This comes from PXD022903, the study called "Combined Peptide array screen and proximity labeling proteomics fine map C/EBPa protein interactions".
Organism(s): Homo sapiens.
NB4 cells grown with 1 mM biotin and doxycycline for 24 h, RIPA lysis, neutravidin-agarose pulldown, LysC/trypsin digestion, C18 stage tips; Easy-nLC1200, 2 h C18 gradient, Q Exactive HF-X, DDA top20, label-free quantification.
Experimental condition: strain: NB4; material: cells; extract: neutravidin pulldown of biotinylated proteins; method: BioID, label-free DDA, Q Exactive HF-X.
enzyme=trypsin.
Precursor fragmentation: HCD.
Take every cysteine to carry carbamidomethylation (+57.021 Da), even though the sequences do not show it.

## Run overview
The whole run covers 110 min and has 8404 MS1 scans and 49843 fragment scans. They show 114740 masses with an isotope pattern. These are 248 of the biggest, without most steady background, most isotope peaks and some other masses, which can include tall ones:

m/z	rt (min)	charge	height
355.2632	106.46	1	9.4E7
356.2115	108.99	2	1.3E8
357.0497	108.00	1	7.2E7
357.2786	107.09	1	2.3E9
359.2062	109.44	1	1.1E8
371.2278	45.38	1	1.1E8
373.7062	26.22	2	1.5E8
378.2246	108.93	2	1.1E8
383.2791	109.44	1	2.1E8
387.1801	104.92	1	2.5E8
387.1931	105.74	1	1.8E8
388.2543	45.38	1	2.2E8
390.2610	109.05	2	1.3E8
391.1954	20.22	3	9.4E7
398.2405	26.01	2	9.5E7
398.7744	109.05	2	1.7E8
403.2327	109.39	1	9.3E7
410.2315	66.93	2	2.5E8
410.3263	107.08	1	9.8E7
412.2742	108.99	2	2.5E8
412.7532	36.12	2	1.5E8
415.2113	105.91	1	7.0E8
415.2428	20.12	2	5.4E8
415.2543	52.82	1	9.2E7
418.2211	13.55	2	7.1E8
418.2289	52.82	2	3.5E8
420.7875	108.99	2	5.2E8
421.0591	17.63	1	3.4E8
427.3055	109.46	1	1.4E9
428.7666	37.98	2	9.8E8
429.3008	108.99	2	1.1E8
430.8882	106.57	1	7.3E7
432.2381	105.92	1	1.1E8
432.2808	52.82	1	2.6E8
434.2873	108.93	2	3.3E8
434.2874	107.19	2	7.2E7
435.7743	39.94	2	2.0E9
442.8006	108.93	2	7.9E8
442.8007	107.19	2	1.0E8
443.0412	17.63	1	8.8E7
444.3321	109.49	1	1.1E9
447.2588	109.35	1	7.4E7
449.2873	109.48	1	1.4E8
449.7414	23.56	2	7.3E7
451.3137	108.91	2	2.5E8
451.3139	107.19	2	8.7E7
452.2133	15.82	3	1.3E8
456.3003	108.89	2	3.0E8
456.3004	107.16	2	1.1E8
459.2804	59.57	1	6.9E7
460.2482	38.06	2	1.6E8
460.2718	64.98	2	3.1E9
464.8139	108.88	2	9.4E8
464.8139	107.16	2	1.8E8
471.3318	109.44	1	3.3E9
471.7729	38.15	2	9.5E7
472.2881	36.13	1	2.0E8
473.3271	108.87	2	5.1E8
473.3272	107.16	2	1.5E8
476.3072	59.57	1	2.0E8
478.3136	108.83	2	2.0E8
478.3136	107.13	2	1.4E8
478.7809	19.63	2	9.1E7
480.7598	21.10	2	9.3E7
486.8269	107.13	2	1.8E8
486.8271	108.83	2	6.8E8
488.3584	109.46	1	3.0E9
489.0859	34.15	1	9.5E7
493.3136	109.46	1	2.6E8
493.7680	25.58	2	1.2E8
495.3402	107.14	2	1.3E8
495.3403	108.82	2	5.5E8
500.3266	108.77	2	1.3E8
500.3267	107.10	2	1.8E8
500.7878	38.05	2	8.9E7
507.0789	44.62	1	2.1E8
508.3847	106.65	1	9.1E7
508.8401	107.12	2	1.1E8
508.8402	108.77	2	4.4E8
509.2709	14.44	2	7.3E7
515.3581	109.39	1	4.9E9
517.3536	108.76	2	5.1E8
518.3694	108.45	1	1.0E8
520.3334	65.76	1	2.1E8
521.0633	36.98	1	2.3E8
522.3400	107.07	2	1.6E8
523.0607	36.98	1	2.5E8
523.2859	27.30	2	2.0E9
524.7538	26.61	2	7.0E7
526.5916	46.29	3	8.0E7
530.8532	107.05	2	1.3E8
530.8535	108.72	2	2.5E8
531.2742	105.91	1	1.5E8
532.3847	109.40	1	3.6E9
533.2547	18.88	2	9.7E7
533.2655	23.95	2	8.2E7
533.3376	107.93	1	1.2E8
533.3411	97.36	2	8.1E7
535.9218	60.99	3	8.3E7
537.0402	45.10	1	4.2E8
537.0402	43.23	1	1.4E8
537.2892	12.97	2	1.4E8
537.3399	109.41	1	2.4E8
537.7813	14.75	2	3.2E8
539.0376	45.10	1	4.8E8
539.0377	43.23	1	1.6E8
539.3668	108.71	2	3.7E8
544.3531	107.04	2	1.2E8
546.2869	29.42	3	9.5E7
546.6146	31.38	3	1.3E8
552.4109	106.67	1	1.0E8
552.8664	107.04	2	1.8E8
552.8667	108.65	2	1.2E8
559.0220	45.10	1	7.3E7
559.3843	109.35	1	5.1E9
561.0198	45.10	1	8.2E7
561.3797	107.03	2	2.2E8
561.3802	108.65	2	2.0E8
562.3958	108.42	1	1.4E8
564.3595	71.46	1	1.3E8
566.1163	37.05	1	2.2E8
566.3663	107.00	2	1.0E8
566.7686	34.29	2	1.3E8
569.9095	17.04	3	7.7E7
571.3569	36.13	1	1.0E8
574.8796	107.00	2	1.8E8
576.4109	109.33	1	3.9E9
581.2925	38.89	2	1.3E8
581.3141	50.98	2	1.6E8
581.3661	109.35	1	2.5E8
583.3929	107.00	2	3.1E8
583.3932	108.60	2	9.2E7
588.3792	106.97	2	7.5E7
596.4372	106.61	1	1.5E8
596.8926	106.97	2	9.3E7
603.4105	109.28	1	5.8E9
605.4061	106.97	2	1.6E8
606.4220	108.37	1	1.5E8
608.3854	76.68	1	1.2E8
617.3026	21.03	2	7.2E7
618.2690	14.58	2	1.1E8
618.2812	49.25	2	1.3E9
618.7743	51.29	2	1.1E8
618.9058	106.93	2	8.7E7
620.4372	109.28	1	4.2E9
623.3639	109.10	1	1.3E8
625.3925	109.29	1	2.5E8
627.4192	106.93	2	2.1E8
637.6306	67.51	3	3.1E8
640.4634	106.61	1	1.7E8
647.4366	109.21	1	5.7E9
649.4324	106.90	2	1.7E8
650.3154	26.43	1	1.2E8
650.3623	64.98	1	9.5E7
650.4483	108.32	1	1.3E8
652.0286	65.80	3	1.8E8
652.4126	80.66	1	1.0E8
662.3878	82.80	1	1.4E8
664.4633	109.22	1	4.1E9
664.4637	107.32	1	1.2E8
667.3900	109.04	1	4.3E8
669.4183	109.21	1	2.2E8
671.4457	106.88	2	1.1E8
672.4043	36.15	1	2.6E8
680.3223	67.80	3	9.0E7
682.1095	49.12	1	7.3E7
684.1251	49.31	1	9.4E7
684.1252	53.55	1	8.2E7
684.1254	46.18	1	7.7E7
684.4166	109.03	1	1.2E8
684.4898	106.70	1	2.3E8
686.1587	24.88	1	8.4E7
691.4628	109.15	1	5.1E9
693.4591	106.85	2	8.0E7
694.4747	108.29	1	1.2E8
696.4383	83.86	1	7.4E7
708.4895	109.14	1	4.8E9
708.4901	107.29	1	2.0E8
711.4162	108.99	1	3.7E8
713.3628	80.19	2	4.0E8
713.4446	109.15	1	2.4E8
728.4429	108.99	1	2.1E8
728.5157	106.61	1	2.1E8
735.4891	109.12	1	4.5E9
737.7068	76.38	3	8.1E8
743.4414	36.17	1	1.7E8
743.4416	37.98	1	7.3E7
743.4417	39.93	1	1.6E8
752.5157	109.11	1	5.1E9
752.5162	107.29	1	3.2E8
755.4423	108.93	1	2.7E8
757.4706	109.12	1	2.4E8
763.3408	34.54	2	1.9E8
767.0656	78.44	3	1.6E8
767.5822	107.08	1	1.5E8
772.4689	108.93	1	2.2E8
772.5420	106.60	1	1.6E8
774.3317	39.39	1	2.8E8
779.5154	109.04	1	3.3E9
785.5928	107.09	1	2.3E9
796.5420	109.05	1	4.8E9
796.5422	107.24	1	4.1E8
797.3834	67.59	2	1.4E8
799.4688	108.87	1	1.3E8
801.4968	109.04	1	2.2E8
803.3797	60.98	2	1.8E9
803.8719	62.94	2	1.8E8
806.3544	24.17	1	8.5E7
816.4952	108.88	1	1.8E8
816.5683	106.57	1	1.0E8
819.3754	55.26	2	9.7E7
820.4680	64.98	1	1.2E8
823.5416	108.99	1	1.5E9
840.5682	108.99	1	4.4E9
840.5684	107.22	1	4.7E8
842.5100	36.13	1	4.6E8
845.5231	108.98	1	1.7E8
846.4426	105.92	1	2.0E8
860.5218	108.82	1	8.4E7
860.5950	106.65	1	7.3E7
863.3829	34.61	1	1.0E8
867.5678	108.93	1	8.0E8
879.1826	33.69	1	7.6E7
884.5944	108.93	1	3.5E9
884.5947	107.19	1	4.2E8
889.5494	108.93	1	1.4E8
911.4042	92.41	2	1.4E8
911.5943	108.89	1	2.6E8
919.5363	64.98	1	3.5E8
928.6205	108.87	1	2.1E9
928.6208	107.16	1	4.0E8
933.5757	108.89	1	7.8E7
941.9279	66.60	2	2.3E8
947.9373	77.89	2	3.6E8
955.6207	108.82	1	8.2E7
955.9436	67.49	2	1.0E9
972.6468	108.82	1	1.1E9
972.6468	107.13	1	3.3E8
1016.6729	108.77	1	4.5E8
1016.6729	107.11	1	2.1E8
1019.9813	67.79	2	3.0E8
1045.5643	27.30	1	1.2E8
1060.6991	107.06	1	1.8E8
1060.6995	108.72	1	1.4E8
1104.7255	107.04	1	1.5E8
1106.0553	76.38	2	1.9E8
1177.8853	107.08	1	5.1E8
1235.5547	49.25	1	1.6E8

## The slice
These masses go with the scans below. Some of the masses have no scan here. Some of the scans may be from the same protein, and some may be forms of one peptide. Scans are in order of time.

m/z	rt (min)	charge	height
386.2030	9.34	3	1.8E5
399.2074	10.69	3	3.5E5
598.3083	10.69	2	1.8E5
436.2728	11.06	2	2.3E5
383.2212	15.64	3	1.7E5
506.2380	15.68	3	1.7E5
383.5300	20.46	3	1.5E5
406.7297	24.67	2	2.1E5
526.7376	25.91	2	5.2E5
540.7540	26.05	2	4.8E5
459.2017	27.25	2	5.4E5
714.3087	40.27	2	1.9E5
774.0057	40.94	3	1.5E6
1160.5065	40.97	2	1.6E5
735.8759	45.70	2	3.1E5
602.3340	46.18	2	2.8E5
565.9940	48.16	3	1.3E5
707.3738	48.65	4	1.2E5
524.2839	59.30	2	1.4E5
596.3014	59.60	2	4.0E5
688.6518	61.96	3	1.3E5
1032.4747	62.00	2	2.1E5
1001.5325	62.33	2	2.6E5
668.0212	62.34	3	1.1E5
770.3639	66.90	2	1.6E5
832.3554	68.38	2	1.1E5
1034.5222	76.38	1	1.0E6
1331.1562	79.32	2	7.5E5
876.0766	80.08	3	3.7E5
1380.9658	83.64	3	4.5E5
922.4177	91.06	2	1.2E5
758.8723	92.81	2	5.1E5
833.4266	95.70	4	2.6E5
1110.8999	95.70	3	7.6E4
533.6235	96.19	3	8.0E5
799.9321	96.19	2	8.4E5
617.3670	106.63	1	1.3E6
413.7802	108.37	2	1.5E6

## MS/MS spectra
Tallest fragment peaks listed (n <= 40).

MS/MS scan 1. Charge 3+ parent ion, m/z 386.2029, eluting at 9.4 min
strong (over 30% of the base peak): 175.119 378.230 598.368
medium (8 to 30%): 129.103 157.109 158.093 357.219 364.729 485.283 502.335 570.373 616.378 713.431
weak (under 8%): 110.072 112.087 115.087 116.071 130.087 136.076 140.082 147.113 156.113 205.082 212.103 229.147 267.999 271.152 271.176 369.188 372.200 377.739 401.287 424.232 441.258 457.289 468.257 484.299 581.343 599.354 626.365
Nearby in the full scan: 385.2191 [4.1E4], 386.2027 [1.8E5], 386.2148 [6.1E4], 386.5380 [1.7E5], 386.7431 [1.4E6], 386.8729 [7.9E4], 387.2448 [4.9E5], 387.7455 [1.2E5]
ID: QDPQNADLKK 60%
From: PHD finger protein 21A (PHF21A, Q96BD5), if the peptide is right
Labelled peaks:
129.103	y1-H2O
130.087	y1-NH3
147.113	y1

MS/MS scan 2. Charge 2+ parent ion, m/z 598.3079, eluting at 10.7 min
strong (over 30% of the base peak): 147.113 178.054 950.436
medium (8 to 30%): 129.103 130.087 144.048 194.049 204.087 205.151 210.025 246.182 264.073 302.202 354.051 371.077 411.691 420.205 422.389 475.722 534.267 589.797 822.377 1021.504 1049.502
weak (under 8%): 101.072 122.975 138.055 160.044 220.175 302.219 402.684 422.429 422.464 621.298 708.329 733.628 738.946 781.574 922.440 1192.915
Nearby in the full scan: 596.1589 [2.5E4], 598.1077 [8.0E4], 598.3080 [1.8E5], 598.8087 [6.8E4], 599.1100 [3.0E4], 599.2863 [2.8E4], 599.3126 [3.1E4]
ID: VRYDSSNQVK 99%
From: Methyl-CpG-binding domain protein 3 (MBD3, O95983)
Labelled peaks:
101.072	imm. Q
129.103	y1-H2O
130.087	y1-NH3
147.113	y1
246.182	y2
402.684	b7-H2O 2+
411.691	b7 2+
475.722	b8 2+
534.267	b4
589.797	p-NH3 2+
621.298	b5
708.329	b6
822.377	b7
922.440	a8
950.436	b8
1021.504	a9
1049.502	b9

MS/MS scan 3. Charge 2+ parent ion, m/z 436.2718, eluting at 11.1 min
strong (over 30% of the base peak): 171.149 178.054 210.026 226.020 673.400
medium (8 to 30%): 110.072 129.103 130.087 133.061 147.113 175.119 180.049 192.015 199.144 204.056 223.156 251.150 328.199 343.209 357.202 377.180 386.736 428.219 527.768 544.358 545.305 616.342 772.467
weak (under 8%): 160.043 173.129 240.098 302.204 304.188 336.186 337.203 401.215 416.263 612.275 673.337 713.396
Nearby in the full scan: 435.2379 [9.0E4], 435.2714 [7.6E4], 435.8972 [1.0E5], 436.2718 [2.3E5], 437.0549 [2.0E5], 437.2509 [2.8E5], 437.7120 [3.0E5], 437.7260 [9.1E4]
ID: VVEQLRK 90%
From: PHD finger protein 21A (PHF21A, Q96BD5)
Labelled peaks:
129.103	y1-H2O
130.087	y1-NH3
147.113	y1
171.149	a2
199.144	b2
328.199	y5-H2O 2+
337.203	y5 2+
386.736	y6 2+
544.358	y4
673.400	y5
772.467	y6

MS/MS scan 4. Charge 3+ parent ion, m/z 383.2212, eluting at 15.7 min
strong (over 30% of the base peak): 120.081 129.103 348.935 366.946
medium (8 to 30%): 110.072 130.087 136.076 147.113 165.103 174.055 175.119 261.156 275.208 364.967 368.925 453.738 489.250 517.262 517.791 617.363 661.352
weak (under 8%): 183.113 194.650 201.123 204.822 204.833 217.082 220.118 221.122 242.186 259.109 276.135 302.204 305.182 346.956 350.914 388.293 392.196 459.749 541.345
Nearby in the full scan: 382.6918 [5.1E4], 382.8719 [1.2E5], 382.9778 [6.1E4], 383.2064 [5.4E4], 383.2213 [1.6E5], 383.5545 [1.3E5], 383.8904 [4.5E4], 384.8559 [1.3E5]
ID: LKAW[Dioxidation]NDIKK 90%
From: Large ribosomal subunit protein uL4 (RPL4, P36578)
Labelled peaks:
129.103	y1-H2O
130.087	y1-NH3
147.113	y1
194.650	y3 2+
242.186	b2
275.208	y2
388.293	y3
453.738	y7 2+
517.791	y8 2+
617.363	y5

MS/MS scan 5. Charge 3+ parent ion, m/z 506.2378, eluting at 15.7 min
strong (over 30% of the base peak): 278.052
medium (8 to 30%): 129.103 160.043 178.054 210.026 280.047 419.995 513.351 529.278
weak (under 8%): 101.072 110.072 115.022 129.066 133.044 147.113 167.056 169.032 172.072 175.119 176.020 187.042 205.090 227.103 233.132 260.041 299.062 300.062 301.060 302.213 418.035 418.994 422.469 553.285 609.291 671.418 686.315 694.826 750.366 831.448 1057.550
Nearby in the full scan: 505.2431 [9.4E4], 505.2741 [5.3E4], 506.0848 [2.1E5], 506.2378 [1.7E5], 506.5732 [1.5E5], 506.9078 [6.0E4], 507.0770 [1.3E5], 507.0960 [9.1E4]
ID: GAGNCPECGTPLRK 99%
From: CDK-activating kinase assembly factor MAT1 (MNAT1, P51948)
Labelled peaks:
101.072	a2
129.066	b2
129.103	y1-H2O
133.044	imm. C(cam)
147.113	y1
513.351	y4
529.278	y9 2+
609.291	y10 2+
671.418	y6
686.315	y12-NH3 2+
694.826	y12 2+
831.448	y7
1057.550	y9

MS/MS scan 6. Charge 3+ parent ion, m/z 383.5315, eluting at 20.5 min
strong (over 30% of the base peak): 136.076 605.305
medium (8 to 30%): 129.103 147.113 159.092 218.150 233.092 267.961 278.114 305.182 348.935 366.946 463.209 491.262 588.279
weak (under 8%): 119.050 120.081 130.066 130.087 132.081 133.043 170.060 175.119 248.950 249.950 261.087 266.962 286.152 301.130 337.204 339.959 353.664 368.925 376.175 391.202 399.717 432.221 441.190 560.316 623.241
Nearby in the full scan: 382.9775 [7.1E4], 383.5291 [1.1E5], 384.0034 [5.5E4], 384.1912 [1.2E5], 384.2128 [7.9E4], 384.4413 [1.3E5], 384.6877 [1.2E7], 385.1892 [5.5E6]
ID: WSSDLKQER 90%
From: PHD finger protein 21A (PHF21A, Q96BD5)
Labelled peaks:
159.092	imm. W
175.119	y1
286.152	y2-H2O
337.204	y5 2+
432.221	y3
560.316	y4

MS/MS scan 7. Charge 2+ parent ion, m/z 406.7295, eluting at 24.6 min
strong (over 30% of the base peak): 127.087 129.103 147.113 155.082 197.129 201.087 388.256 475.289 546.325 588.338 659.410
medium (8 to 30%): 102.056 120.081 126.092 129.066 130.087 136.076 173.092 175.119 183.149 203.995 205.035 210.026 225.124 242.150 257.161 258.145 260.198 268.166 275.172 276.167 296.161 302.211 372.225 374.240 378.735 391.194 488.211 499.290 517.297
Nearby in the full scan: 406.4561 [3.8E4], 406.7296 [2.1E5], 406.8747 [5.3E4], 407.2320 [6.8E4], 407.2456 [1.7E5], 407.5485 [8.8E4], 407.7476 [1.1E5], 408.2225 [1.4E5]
ID: [Gln->pyro-Glu]-QLAEQIK 99%
From: Protein sel-1 homolog 3 (SEL1L3, Q68CR1)
Labelled peaks:
102.056	imm. E
129.103	y1-H2O
130.087	y1-NH3
147.113	y1
197.129	a2
225.124	b2
260.198	y2
268.166	a3
296.161	b3
388.256	y3
499.290	y4-H2O
517.297	y4
588.338	y5

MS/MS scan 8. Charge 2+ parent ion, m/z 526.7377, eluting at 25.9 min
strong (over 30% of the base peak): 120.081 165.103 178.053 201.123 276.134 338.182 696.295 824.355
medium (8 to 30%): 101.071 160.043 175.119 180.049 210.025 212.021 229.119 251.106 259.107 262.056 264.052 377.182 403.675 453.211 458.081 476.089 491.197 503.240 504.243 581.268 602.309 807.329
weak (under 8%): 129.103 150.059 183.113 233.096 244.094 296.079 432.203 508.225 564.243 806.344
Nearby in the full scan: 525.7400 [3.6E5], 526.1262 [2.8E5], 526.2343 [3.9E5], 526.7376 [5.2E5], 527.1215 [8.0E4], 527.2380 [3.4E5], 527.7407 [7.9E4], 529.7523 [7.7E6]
ID: DLQDQDYR 99%
From: RNA-binding protein 6 (RBM6, P78332)
Labelled peaks:
101.071	imm. Q
175.119	y1
201.123	a2
229.119	b2
244.094	int(QD)
338.182	y2
403.675	y6-H2O 2+
453.211	y3
564.243	y4-NH3
581.268	y4
696.295	y5
806.344	y6-H2O
807.329	y6-NH3
824.355	y6

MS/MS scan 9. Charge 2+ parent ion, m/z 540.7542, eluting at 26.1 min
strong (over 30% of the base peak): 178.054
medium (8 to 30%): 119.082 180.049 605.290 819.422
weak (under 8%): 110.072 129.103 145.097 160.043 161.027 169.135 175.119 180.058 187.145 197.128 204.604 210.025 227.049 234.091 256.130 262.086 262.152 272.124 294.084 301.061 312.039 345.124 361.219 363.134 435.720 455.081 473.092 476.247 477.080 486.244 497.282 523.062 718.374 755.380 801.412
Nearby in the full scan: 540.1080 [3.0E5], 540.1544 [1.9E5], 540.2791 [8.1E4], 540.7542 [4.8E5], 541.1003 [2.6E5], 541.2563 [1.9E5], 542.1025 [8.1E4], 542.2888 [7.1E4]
ID: TCTIEDVSR 99%
From: E3 ubiquitin-protein ligase UHRF2 (UHRF2, Q96PU4)
Labelled peaks:
175.119	y1
234.091	a2
262.086	b2
262.152	y2
345.124	b3-H2O
361.219	y3
363.134	b3
476.247	y4
605.290	y5
718.374	y6
801.412	y7-H2O
819.422	y7

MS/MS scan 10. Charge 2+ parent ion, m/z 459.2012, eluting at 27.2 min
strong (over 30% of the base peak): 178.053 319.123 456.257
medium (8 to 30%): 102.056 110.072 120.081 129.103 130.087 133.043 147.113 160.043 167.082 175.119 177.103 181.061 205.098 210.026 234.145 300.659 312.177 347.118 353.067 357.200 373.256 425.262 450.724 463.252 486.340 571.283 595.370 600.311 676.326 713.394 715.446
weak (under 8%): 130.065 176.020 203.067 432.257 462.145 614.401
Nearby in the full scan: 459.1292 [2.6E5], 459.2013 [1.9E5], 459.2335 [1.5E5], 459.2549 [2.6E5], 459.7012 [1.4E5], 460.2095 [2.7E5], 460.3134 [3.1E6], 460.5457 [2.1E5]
ID: CWDPSPR 90%
From: Segment polarity protein dishevelled homolog DVL-3 (DVL3, Q92997)
Labelled peaks:
133.043	a1
175.119	y1
319.123	a2
347.118	b2
456.257	y4
462.145	b3
571.283	y5

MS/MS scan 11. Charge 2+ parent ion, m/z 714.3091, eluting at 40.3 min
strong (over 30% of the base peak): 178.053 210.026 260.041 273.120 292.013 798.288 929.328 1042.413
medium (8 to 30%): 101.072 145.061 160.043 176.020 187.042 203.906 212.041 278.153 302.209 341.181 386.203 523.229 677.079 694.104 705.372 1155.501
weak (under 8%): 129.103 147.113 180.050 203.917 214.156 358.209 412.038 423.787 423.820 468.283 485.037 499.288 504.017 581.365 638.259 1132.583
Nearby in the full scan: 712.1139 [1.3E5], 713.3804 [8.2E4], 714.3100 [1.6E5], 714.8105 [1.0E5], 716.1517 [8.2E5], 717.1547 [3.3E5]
ID: SGQLLMCDTCSR 99%
From: PHD finger protein 21A (PHF21A, Q96BD5)
Labelled peaks:
101.072	imm. Q
145.061	b2
273.120	b3
358.209	a4
386.203	b4
499.288	b5
523.229	y4
638.259	y5
798.288	y6
929.328	y7
1042.413	y8
1155.501	y9

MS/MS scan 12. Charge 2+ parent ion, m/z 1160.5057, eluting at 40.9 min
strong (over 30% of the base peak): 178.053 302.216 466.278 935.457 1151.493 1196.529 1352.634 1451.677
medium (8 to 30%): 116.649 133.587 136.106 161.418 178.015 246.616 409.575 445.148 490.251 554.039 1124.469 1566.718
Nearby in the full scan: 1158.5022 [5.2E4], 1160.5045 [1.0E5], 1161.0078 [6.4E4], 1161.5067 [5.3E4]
ID: SSGCAYQDVGVTCPEQDKYR 90%
From: Myeloperoxidase (MPO, P05164)
Labelled peaks:
445.148	b5-H2O
466.278	y3
935.457	y7
1124.469	b11
1151.493	p-H2O 2+
1196.529	y9
1352.634	y11
1451.677	y12
1566.718	y13

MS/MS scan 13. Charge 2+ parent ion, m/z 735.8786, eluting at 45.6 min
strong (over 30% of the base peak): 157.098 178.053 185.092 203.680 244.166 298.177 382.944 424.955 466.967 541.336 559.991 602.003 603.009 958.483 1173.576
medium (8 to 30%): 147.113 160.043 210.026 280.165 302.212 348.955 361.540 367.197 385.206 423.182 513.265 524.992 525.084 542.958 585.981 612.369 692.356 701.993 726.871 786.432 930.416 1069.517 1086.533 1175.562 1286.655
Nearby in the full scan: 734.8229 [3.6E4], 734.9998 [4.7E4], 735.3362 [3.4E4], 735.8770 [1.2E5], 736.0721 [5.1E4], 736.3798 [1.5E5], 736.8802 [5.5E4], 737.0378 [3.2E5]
ID: SPLSQGDSSAPSLPK 99%
From: CREB-binding protein (CREBBP, Q92793)
Labelled peaks:
147.113	y1
157.098	a2
185.092	b2
244.166	y2
280.165	b3-H2O
298.177	b3
367.197	b4-H2O
385.206	b4
513.265	b5
541.336	y5
612.369	y6
692.356	y14 2+
726.871	p-H2O 2+
786.432	y8
930.416	b10
958.483	y10
1069.517	y11-NH3
1086.533	y11
1173.576	y12
1286.655	y13

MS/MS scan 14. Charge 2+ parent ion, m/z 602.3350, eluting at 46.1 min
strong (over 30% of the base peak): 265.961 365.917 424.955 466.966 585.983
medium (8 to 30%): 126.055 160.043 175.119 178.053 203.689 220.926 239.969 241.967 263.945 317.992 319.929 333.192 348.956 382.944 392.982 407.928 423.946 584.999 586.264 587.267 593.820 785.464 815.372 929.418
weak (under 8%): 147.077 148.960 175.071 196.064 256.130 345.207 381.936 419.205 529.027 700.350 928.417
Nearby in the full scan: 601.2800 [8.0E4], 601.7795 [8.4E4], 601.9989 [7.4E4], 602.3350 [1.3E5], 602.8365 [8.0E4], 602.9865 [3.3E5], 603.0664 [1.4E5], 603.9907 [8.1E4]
ID: RFDLQQLQR 90%
From: Protein CASP (CUX1, Q13948)
Labelled peaks:
175.119	y1
419.205	b3
593.820	p-NH3 2+
785.464	y6

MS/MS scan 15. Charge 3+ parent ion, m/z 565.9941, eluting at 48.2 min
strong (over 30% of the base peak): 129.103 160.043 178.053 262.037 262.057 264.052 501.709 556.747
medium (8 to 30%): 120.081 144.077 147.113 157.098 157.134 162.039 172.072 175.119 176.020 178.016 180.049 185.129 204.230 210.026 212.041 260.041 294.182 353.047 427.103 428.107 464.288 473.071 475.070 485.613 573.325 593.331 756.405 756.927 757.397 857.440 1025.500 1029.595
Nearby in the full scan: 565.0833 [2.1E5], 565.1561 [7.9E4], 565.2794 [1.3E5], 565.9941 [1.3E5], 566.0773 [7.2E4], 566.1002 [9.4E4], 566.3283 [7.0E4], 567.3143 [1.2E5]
ID: LAGPQTVQLSKPSLEK 90%
From: PHD finger protein 21A (PHF21A, Q96BD5)
Labelled peaks:
129.103	y1-H2O
147.113	y1
157.134	a2
185.129	b2
485.613	y13 3+
573.325	y5
1029.595	y9

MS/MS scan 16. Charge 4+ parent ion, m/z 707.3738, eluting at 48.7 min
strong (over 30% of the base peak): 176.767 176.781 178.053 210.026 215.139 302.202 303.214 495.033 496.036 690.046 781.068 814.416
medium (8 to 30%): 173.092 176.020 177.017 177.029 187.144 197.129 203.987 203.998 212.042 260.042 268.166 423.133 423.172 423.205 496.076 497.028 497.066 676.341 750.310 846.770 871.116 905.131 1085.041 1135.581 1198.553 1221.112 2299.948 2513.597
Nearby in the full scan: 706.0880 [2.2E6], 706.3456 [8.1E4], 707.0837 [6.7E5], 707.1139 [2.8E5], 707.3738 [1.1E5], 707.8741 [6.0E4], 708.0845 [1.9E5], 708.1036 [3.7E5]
ID: unidentified

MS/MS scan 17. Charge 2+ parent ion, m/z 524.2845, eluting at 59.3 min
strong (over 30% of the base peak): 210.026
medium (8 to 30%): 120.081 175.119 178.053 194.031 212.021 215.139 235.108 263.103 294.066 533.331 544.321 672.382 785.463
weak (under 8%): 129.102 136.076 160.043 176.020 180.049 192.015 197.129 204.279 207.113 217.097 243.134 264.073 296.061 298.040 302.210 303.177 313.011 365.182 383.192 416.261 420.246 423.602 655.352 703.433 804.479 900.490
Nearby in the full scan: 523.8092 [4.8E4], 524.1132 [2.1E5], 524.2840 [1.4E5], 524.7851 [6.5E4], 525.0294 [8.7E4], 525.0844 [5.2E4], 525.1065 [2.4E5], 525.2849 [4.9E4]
Relative to scan 14, this peptide measures about 156.10 Da lighter. Shared peaks include scan 14's y1 and y6. Moved by the same mass: that scan's b3 to 263.103 (b2 here).
ID: FDLQQLQR 99%
From: Protein CASP (CUX1, Q13948)
Labelled peaks:
120.081	imm. F
175.119	y1
235.108	a2
263.103	b2
303.177	y2
416.261	y3
544.321	y4
655.352	y5-NH3
672.382	y5
785.463	y6
900.490	y7

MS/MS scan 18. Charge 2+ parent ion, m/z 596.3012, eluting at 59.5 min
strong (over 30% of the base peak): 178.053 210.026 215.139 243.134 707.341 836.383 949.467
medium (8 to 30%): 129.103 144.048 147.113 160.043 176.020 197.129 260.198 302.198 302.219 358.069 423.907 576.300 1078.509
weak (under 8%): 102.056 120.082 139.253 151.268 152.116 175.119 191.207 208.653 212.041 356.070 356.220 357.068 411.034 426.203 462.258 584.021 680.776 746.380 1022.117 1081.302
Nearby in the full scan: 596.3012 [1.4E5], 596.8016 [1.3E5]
ID: LELEMNSDLK 99%
From: Small ribosomal subunit protein eS7 (RPS7, P62081)
Labelled peaks:
102.056	imm. E
129.103	y1-H2O
147.113	y1
215.139	a2
243.134	b2
260.198	y2
356.220	b3
462.258	y4
576.300	y5
707.341	y6
836.383	y7
949.467	y8
1078.509	y9

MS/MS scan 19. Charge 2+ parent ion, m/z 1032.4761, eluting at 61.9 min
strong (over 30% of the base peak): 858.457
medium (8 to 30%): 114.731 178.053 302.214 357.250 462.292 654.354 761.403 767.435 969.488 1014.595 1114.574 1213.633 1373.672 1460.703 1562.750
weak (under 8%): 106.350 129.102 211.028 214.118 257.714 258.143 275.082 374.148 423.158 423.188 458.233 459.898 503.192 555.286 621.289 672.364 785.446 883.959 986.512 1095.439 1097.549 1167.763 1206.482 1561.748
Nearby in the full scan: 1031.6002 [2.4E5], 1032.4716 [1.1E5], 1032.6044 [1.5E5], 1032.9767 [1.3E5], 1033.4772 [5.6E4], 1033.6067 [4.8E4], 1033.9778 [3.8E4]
ID: VNCETSCVQQPPCFPLK 99%
From: Myeloperoxidase (MPO, P05164)
Labelled peaks:
129.102	y1-H2O
214.118	b2
275.082	int(NC)
357.250	y3
374.148	b3
503.192	b4
761.403	y6
858.457	y7
969.488	y8-NH3
986.512	y8
1097.549	y9-NH3
1114.574	y9
1206.482	b10
1213.633	y10
1373.672	y11
1460.703	y12
1561.748	y13
1562.750	y13 M+1

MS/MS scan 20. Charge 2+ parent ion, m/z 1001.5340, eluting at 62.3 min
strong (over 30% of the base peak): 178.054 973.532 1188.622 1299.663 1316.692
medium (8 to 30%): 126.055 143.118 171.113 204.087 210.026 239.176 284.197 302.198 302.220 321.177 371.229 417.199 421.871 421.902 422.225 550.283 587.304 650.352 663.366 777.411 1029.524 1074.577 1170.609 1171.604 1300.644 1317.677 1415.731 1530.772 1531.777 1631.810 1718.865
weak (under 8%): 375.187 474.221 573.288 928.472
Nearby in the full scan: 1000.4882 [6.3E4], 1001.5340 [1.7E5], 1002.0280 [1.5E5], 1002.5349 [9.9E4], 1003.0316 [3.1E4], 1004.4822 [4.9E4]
ID: AVLSTDVQNTPVNLQTSSK 90%
From: PHD finger protein 21A (PHF21A, Q96BD5)
Labelled peaks:
143.118	a2
171.113	b2
284.197	b3
321.177	y3
371.229	b4
417.199	int(LSTD)
422.225	y4
550.283	y5
587.304	b6
663.366	y6
777.411	y7
928.472	b9
973.532	y9
1029.524	b10
1074.577	y10
1170.609	y11-H2O
1171.604	y11-NH3
1188.622	y11
1299.663	y12-NH3
1316.692	y12
1530.772	y14
1531.777	y14 M+1
1631.810	y15
1718.865	y16

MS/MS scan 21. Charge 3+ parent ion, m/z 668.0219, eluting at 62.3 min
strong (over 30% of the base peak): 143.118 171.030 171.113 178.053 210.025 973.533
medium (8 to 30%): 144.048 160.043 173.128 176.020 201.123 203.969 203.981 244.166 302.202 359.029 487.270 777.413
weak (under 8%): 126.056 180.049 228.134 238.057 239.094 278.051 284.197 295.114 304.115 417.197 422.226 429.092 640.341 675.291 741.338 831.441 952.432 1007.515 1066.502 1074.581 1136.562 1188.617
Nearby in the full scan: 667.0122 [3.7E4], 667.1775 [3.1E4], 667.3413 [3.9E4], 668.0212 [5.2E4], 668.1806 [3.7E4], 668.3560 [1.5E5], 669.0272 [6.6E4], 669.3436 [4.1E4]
The same neutral mass as scan 20, in a different charge state and at about the same time. Shared peaks include that scan's b2, b3, y4, y7, y9, y10 and y11.
ID: AVLSTDVQNTPVNLQTSSK 90%
From: PHD finger protein 21A (PHF21A, Q96BD5)
Labelled peaks:
143.118	a2
171.113	b2
284.197	b3
304.115	int(STD)
417.197	int(LSTD)
422.226	y4
487.270	y9 2+
777.413	y7
973.533	y9
1074.581	y10
1188.617	y11

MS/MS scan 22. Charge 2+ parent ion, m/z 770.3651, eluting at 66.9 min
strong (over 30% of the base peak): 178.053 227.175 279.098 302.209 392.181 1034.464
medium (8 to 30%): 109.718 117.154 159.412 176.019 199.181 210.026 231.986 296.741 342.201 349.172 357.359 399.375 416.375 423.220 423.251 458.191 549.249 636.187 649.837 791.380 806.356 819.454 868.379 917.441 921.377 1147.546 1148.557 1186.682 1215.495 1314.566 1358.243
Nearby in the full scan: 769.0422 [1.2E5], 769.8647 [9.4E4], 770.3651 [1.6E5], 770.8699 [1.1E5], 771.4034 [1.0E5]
ID: unknown

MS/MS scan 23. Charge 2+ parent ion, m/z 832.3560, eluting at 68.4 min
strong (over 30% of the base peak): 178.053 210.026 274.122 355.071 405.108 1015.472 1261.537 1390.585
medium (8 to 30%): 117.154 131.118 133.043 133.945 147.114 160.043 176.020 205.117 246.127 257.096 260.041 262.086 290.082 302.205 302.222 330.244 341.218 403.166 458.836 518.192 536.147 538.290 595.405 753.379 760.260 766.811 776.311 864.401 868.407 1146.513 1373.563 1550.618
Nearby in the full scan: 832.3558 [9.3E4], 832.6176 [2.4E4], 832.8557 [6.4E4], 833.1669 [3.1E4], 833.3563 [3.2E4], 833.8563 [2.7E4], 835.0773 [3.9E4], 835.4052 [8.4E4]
ID: ICEDMFDSQEYVK 99%
From: E3 SUMO-protein ligase ZNF451 (ZNF451, Q9Y4E5)
Labelled peaks:
133.043	imm. C(cam)
147.114	y1
246.127	a2
262.086	int(CE-CO)
274.122	b2
290.082	int(CE)
403.166	b3
405.108	int(CED)
518.192	b4
536.147	int(CEDM)
538.290	y4
753.379	y6
766.811	y12-H2O 2+
868.407	y7
1015.472	y8
1146.513	y9
1261.537	y10
1373.563	y11-NH3
1390.585	y11
1550.618	y12

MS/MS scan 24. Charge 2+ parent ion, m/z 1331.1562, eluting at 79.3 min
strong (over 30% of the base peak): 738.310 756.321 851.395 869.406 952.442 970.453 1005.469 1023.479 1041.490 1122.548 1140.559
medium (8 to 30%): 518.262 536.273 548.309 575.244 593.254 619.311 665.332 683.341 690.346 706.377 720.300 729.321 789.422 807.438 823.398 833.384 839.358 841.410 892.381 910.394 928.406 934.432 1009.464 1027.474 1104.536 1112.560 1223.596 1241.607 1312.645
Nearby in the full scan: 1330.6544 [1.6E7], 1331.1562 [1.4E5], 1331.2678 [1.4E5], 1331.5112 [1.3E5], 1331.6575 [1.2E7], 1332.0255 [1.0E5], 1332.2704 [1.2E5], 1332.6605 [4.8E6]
ID: ITGYVVEMQTKGSEKWSTCTQVK with an M+1 precursor 60%
From: Titin (TTN, Q8WZ42), if the peptide is right
Labelled peaks:
823.398	y7
1005.469	y17-H2O 2+
1009.464	y8
1104.536	b10-H2O
1122.548	b10
1223.596	y21 2+

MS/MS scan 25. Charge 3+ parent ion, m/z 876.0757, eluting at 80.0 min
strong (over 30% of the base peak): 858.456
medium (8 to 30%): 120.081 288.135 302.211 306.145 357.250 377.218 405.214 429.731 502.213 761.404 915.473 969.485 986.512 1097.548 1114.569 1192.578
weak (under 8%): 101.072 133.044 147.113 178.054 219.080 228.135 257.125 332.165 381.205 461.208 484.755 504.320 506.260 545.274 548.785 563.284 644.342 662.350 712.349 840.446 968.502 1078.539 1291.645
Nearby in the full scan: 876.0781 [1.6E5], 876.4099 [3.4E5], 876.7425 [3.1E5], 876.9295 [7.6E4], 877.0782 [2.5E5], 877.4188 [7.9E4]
Relative to scan 19, the neutral mass is about 562.27 Da heavier. Shared peaks include scan 19's y3, y6, y7, y8 and y9.
ID: ASFVTGVNCETSCVQQPPCFPLK 99%
From: Myeloperoxidase (MPO, P05164)
Labelled peaks:
101.072	imm. Q
120.081	imm. F
133.044	imm. C(cam)
147.113	y1
228.135	int(VQ)
257.125	int(QQ)
288.135	b3-H2O
306.145	b3
357.250	y3
377.218	a4
381.205	y6 2+
405.214	b4
429.731	y7 2+
502.213	int(PPCF)
504.320	y4
506.260	b5
545.274	b6-H2O
563.284	b6
644.342	b7-H2O
662.350	b7
712.349	int(PPCFPL)
761.404	y6
858.456	y7
969.485	y8-NH3
986.512	y8
1097.548	y9-NH3
1114.569	y9

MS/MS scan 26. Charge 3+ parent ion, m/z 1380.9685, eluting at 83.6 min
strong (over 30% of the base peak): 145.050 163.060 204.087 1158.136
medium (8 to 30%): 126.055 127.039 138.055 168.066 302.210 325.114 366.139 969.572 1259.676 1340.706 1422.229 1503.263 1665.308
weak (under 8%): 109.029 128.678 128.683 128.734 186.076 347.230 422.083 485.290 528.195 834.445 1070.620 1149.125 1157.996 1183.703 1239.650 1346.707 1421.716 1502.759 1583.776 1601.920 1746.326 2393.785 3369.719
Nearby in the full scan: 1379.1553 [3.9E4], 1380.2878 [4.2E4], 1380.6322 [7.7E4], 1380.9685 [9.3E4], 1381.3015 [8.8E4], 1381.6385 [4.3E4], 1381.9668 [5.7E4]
ID: RPFN[Glycan:HexNAc2Hex10]VTDVLTPAQLNVLSK with an M+2 precursor 90%
From: Myeloperoxidase (MPO, P05164)
Labelled peaks:
138.055	HexNAc fragment
168.066	HexNAc-2H2O
186.076	HexNAc-H2O
204.087	HexNAc
347.230	y3
366.139	HexHexNAc
485.290	y9 2+
528.195	Hex2HexNAc
969.572	y9
1070.620	y10
1158.136	Y1 2+
1183.703	y11
1259.676	Y2 2+
1340.706	Y3 2+
1421.716	Y4 2+
1422.229	Y4 2+ M+1
1502.759	Y5 2+
1503.263	Y5 2+ M+1

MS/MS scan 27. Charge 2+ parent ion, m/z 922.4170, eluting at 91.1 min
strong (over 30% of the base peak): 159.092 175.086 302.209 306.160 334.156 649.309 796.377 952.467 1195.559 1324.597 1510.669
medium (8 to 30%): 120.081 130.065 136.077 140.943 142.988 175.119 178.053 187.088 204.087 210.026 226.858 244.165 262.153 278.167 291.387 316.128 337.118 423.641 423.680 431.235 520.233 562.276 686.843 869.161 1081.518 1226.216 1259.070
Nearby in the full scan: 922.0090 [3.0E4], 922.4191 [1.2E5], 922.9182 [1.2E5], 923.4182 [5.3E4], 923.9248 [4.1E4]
ID: FWWENEGVFSMQQR 99%
From: Myeloperoxidase (MPO, P05164)
Labelled peaks:
120.081	imm. F
159.092	imm. W
175.119	y1
306.160	a2
316.128	int(WE)
334.156	b2
431.235	y3
520.233	b3
562.276	y4
649.309	y5
796.377	y6
952.467	y8
1081.518	y9
1195.559	y10
1324.597	y11
1510.669	y12

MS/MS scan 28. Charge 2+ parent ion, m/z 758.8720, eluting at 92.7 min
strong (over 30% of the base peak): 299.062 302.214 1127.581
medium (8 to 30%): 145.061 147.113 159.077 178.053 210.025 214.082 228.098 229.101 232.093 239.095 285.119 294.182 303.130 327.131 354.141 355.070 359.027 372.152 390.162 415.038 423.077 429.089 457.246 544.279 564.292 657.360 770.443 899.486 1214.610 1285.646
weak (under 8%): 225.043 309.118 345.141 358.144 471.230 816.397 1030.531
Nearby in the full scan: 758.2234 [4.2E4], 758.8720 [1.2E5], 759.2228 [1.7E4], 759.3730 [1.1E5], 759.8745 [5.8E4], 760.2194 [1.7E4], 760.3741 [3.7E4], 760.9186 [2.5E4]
ID: SGSASPMELLSYFK 99%
From: Myeloperoxidase (MPO, P05164)
Labelled peaks:
145.061	b2
147.113	y1
159.077	int(SA)
214.082	b3-H2O
229.101	int(PM)
232.093	b3
285.119	b4-H2O
294.182	y2
303.130	b4
358.144	int(PME)
372.152	b5-H2O
390.162	b5
457.246	y3
471.230	int(PMEL)
544.279	y4
564.292	y9 2+
657.360	y5
770.443	y6
899.486	y7
1030.531	y8
1127.581	y9
1214.610	y10
1285.646	y11

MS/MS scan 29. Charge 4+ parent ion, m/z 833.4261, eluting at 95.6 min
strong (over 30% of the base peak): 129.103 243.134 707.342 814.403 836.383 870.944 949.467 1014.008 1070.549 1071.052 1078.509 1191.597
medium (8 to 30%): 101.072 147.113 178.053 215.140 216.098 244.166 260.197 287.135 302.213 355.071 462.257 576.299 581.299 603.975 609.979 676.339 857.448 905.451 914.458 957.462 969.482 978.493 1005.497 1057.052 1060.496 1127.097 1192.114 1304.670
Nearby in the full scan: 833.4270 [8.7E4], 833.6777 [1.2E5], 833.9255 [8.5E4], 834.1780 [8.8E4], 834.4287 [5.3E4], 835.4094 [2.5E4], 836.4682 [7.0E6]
Relative to scan 18, this peptide measures about 2139.09 Da heavier. Shared peaks include that scan's y1, y2, y4, y5, y6, y7, y8 and y9.
ID: IVKPNGEKPDEFESGISQALLELEMNSDLK 90%
From: Small ribosomal subunit protein eS7 (RPS7, P62081)
Labelled peaks:
101.072	imm. Q
129.103	y1-H2O
147.113	y1
215.140	int(LE-CO)
216.098	int(SQ)
243.134	int(LE)
260.197	y2
287.135	int(SQA)
462.257	y4
576.299	y5
609.979	b17 3+
676.339	b19 3+
707.342	y6
814.403	b15 2+
836.383	y7
870.944	b16 2+
905.451	b17-H2O 2+
914.458	b17 2+
949.467	y8
969.482	b18-H2O 2+
978.493	b18 2+
1005.497	b19-NH3 2+
1014.008	b19 2+
1060.496	y9-H2O
1070.549	b20 2+
1071.052	b20 2+ M+1
1078.509	y9
1127.097	b21 2+
1191.597	y10
1304.670	y11

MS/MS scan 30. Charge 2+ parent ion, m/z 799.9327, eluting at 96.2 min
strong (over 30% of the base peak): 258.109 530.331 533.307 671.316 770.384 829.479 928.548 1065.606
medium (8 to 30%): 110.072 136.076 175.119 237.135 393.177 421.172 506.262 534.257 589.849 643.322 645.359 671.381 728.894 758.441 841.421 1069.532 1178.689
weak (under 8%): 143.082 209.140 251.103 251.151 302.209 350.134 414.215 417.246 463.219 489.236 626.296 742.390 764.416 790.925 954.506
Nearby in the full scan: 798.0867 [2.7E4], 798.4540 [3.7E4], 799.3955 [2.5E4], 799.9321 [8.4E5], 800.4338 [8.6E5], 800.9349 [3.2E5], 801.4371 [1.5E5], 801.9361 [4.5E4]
ID: AADYLHVALDLLER 99%
From: Myeloperoxidase (MPO, P05164)
Labelled peaks:
110.072	imm. H
136.076	imm. Y
143.082	b2
175.119	y1
209.140	int(HV-CO)
237.135	int(HV)
251.151	int(LH)
258.109	b3
350.134	int(ADY)
393.177	a4
414.215	int(YLH)
417.246	y3
421.172	b4
463.219	int(ADYL)
506.262	a5
530.331	y4
533.307	y9 2+
534.257	b5
589.849	y10 2+
643.322	a6
645.359	y5
671.316	b6
671.381	y11 2+
728.894	y12 2+
742.390	a7
758.441	y6
764.416	y13 2+
770.384	b7
790.925	p-H2O 2+
829.479	y7
841.421	b8
928.548	y8
954.506	b9
1065.606	y9
1069.532	b10
1178.689	y10

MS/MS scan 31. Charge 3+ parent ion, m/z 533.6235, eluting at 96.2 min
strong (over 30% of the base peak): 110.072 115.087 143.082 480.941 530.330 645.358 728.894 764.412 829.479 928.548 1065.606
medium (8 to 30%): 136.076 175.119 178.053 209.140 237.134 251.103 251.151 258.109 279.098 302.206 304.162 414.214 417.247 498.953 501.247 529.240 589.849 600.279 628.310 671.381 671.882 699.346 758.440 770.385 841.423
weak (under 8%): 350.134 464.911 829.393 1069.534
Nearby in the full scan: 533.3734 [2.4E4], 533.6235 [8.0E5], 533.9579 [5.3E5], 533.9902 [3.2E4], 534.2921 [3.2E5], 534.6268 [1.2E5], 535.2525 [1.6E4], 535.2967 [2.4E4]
Same neutral mass as scan 30, in a different charge state and at about the same time. The peaks in common include that scan's y6, y7, y8, y9, y10 2+, y11 2+, y12 2+ and y13 2+.
ID: AADYLHVALDLLER 99%
From: Myeloperoxidase (MPO, P05164)
Labelled peaks:
110.072	imm. H
115.087	a2
136.076	imm. Y
143.082	b2
175.119	y1
209.140	int(HV-CO)
237.134	int(HV)
251.103	int(DY-CO)
251.151	int(LH)
258.109	b3
279.098	int(DY)
304.162	y2
350.134	int(ADY)
414.214	int(YLH)
417.247	y3
529.240	int(DYLH)
530.330	y4
589.849	y10 2+
645.358	y5
671.381	y11 2+
671.882	y11 2+ M+1
728.894	y12 2+
758.440	y6
764.412	y13 2+
770.385	b7
829.479	y7
841.423	b8
928.548	y8
1065.606	y9
1069.534	b10

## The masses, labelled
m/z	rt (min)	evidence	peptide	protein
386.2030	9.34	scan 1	QDPQNADLKK (uncertain)	PHF21A, if the peptide is right
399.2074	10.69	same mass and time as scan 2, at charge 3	VRYDSSNQVK	MBD3
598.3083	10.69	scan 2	VRYDSSNQVK	MBD3
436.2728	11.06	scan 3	VVEQLRK	PHF21A
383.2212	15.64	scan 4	LKAW[Dioxidation]NDIKK	RPL4
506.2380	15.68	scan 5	GAGNCPECGTPLRK	MNAT1
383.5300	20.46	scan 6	WSSDLKQER	PHF21A
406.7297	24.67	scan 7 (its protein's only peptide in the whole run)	[Gln->pyro-Glu]-QLAEQIK	SEL1L3 (rests on one peptide)
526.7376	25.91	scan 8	DLQDQDYR	RBM6
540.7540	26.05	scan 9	TCTIEDVSR	UHRF2
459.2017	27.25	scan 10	CWDPSPR	DVL3
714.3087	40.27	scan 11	SGQLLMCDTCSR	PHF21A
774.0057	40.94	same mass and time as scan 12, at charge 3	SSGCAYQDVGVTCPEQDKYR	MPO
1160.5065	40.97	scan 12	SSGCAYQDVGVTCPEQDKYR	MPO
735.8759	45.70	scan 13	SPLSQGDSSAPSLPK	CREBBP
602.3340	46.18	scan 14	RFDLQQLQR	CUX1
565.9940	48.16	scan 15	LAGPQTVQLSKPSLEK	PHF21A
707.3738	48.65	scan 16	unlabelled	-
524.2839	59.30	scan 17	FDLQQLQR	CUX1
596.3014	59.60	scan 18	LELEMNSDLK	RPS7
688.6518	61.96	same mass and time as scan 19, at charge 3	VNCETSCVQQPPCFPLK	MPO
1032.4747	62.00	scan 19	VNCETSCVQQPPCFPLK	MPO
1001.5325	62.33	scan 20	AVLSTDVQNTPVNLQTSSK	PHF21A
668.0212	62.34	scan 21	AVLSTDVQNTPVNLQTSSK	PHF21A
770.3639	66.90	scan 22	unlabelled	-
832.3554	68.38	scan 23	ICEDMFDSQEYVK	ZNF451
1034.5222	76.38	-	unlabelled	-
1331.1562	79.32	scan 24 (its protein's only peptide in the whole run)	ITGYVVEMQTKGSEKWSTCTQVK with an M+1 precursor (uncertain)	TTN, if the peptide is right (rests on one peptide)
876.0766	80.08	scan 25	ASFVTGVNCETSCVQQPPCFPLK	MPO
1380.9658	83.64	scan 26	RPFN[Glycan:HexNAc2Hex10]VTDVLTPAQLNVLSK with an M+2 precursor	MPO
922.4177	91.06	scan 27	FWWENEGVFSMQQR	MPO
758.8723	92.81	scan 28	SGSASPMELLSYFK	MPO
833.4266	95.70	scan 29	IVKPNGEKPDEFESGISQALLELEMNSDLK	RPS7
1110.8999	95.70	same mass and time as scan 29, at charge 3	IVKPNGEKPDEFESGISQALLELEMNSDLK	RPS7
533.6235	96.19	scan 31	AADYLHVALDLLER	MPO
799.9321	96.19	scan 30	AADYLHVALDLLER	MPO
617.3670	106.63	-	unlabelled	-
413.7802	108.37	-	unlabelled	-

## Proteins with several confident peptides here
- Scans 3, 6, 11, 15, 20 and 21: 5 peptides of PHD finger protein 21A (PHF21A, Q96BD5). These scans cover residues 54-60, 167-185, 315-330, 497-508 and 572-580 of its 680 residues. Scan 1 may belong here too.
- Scans 12, 19, 25, 26, 27, 28, 30 and 31: 7 peptides of Myeloperoxidase (MPO, P05164). These scans cover residues 90-103, 115-128, 136-174, 273-295 and 678-691 of its 745 residues.
- Scans 14 and 17: 2 peptides of Protein CASP (CUX1, Q13948). These scans cover residues 14-22 of its 678 residues.
- Scans 18 and 29: 2 peptides of Small ribosomal subunit protein eS7 (RPS7, P62081). These scans cover residues 8-37 of its 194 residues.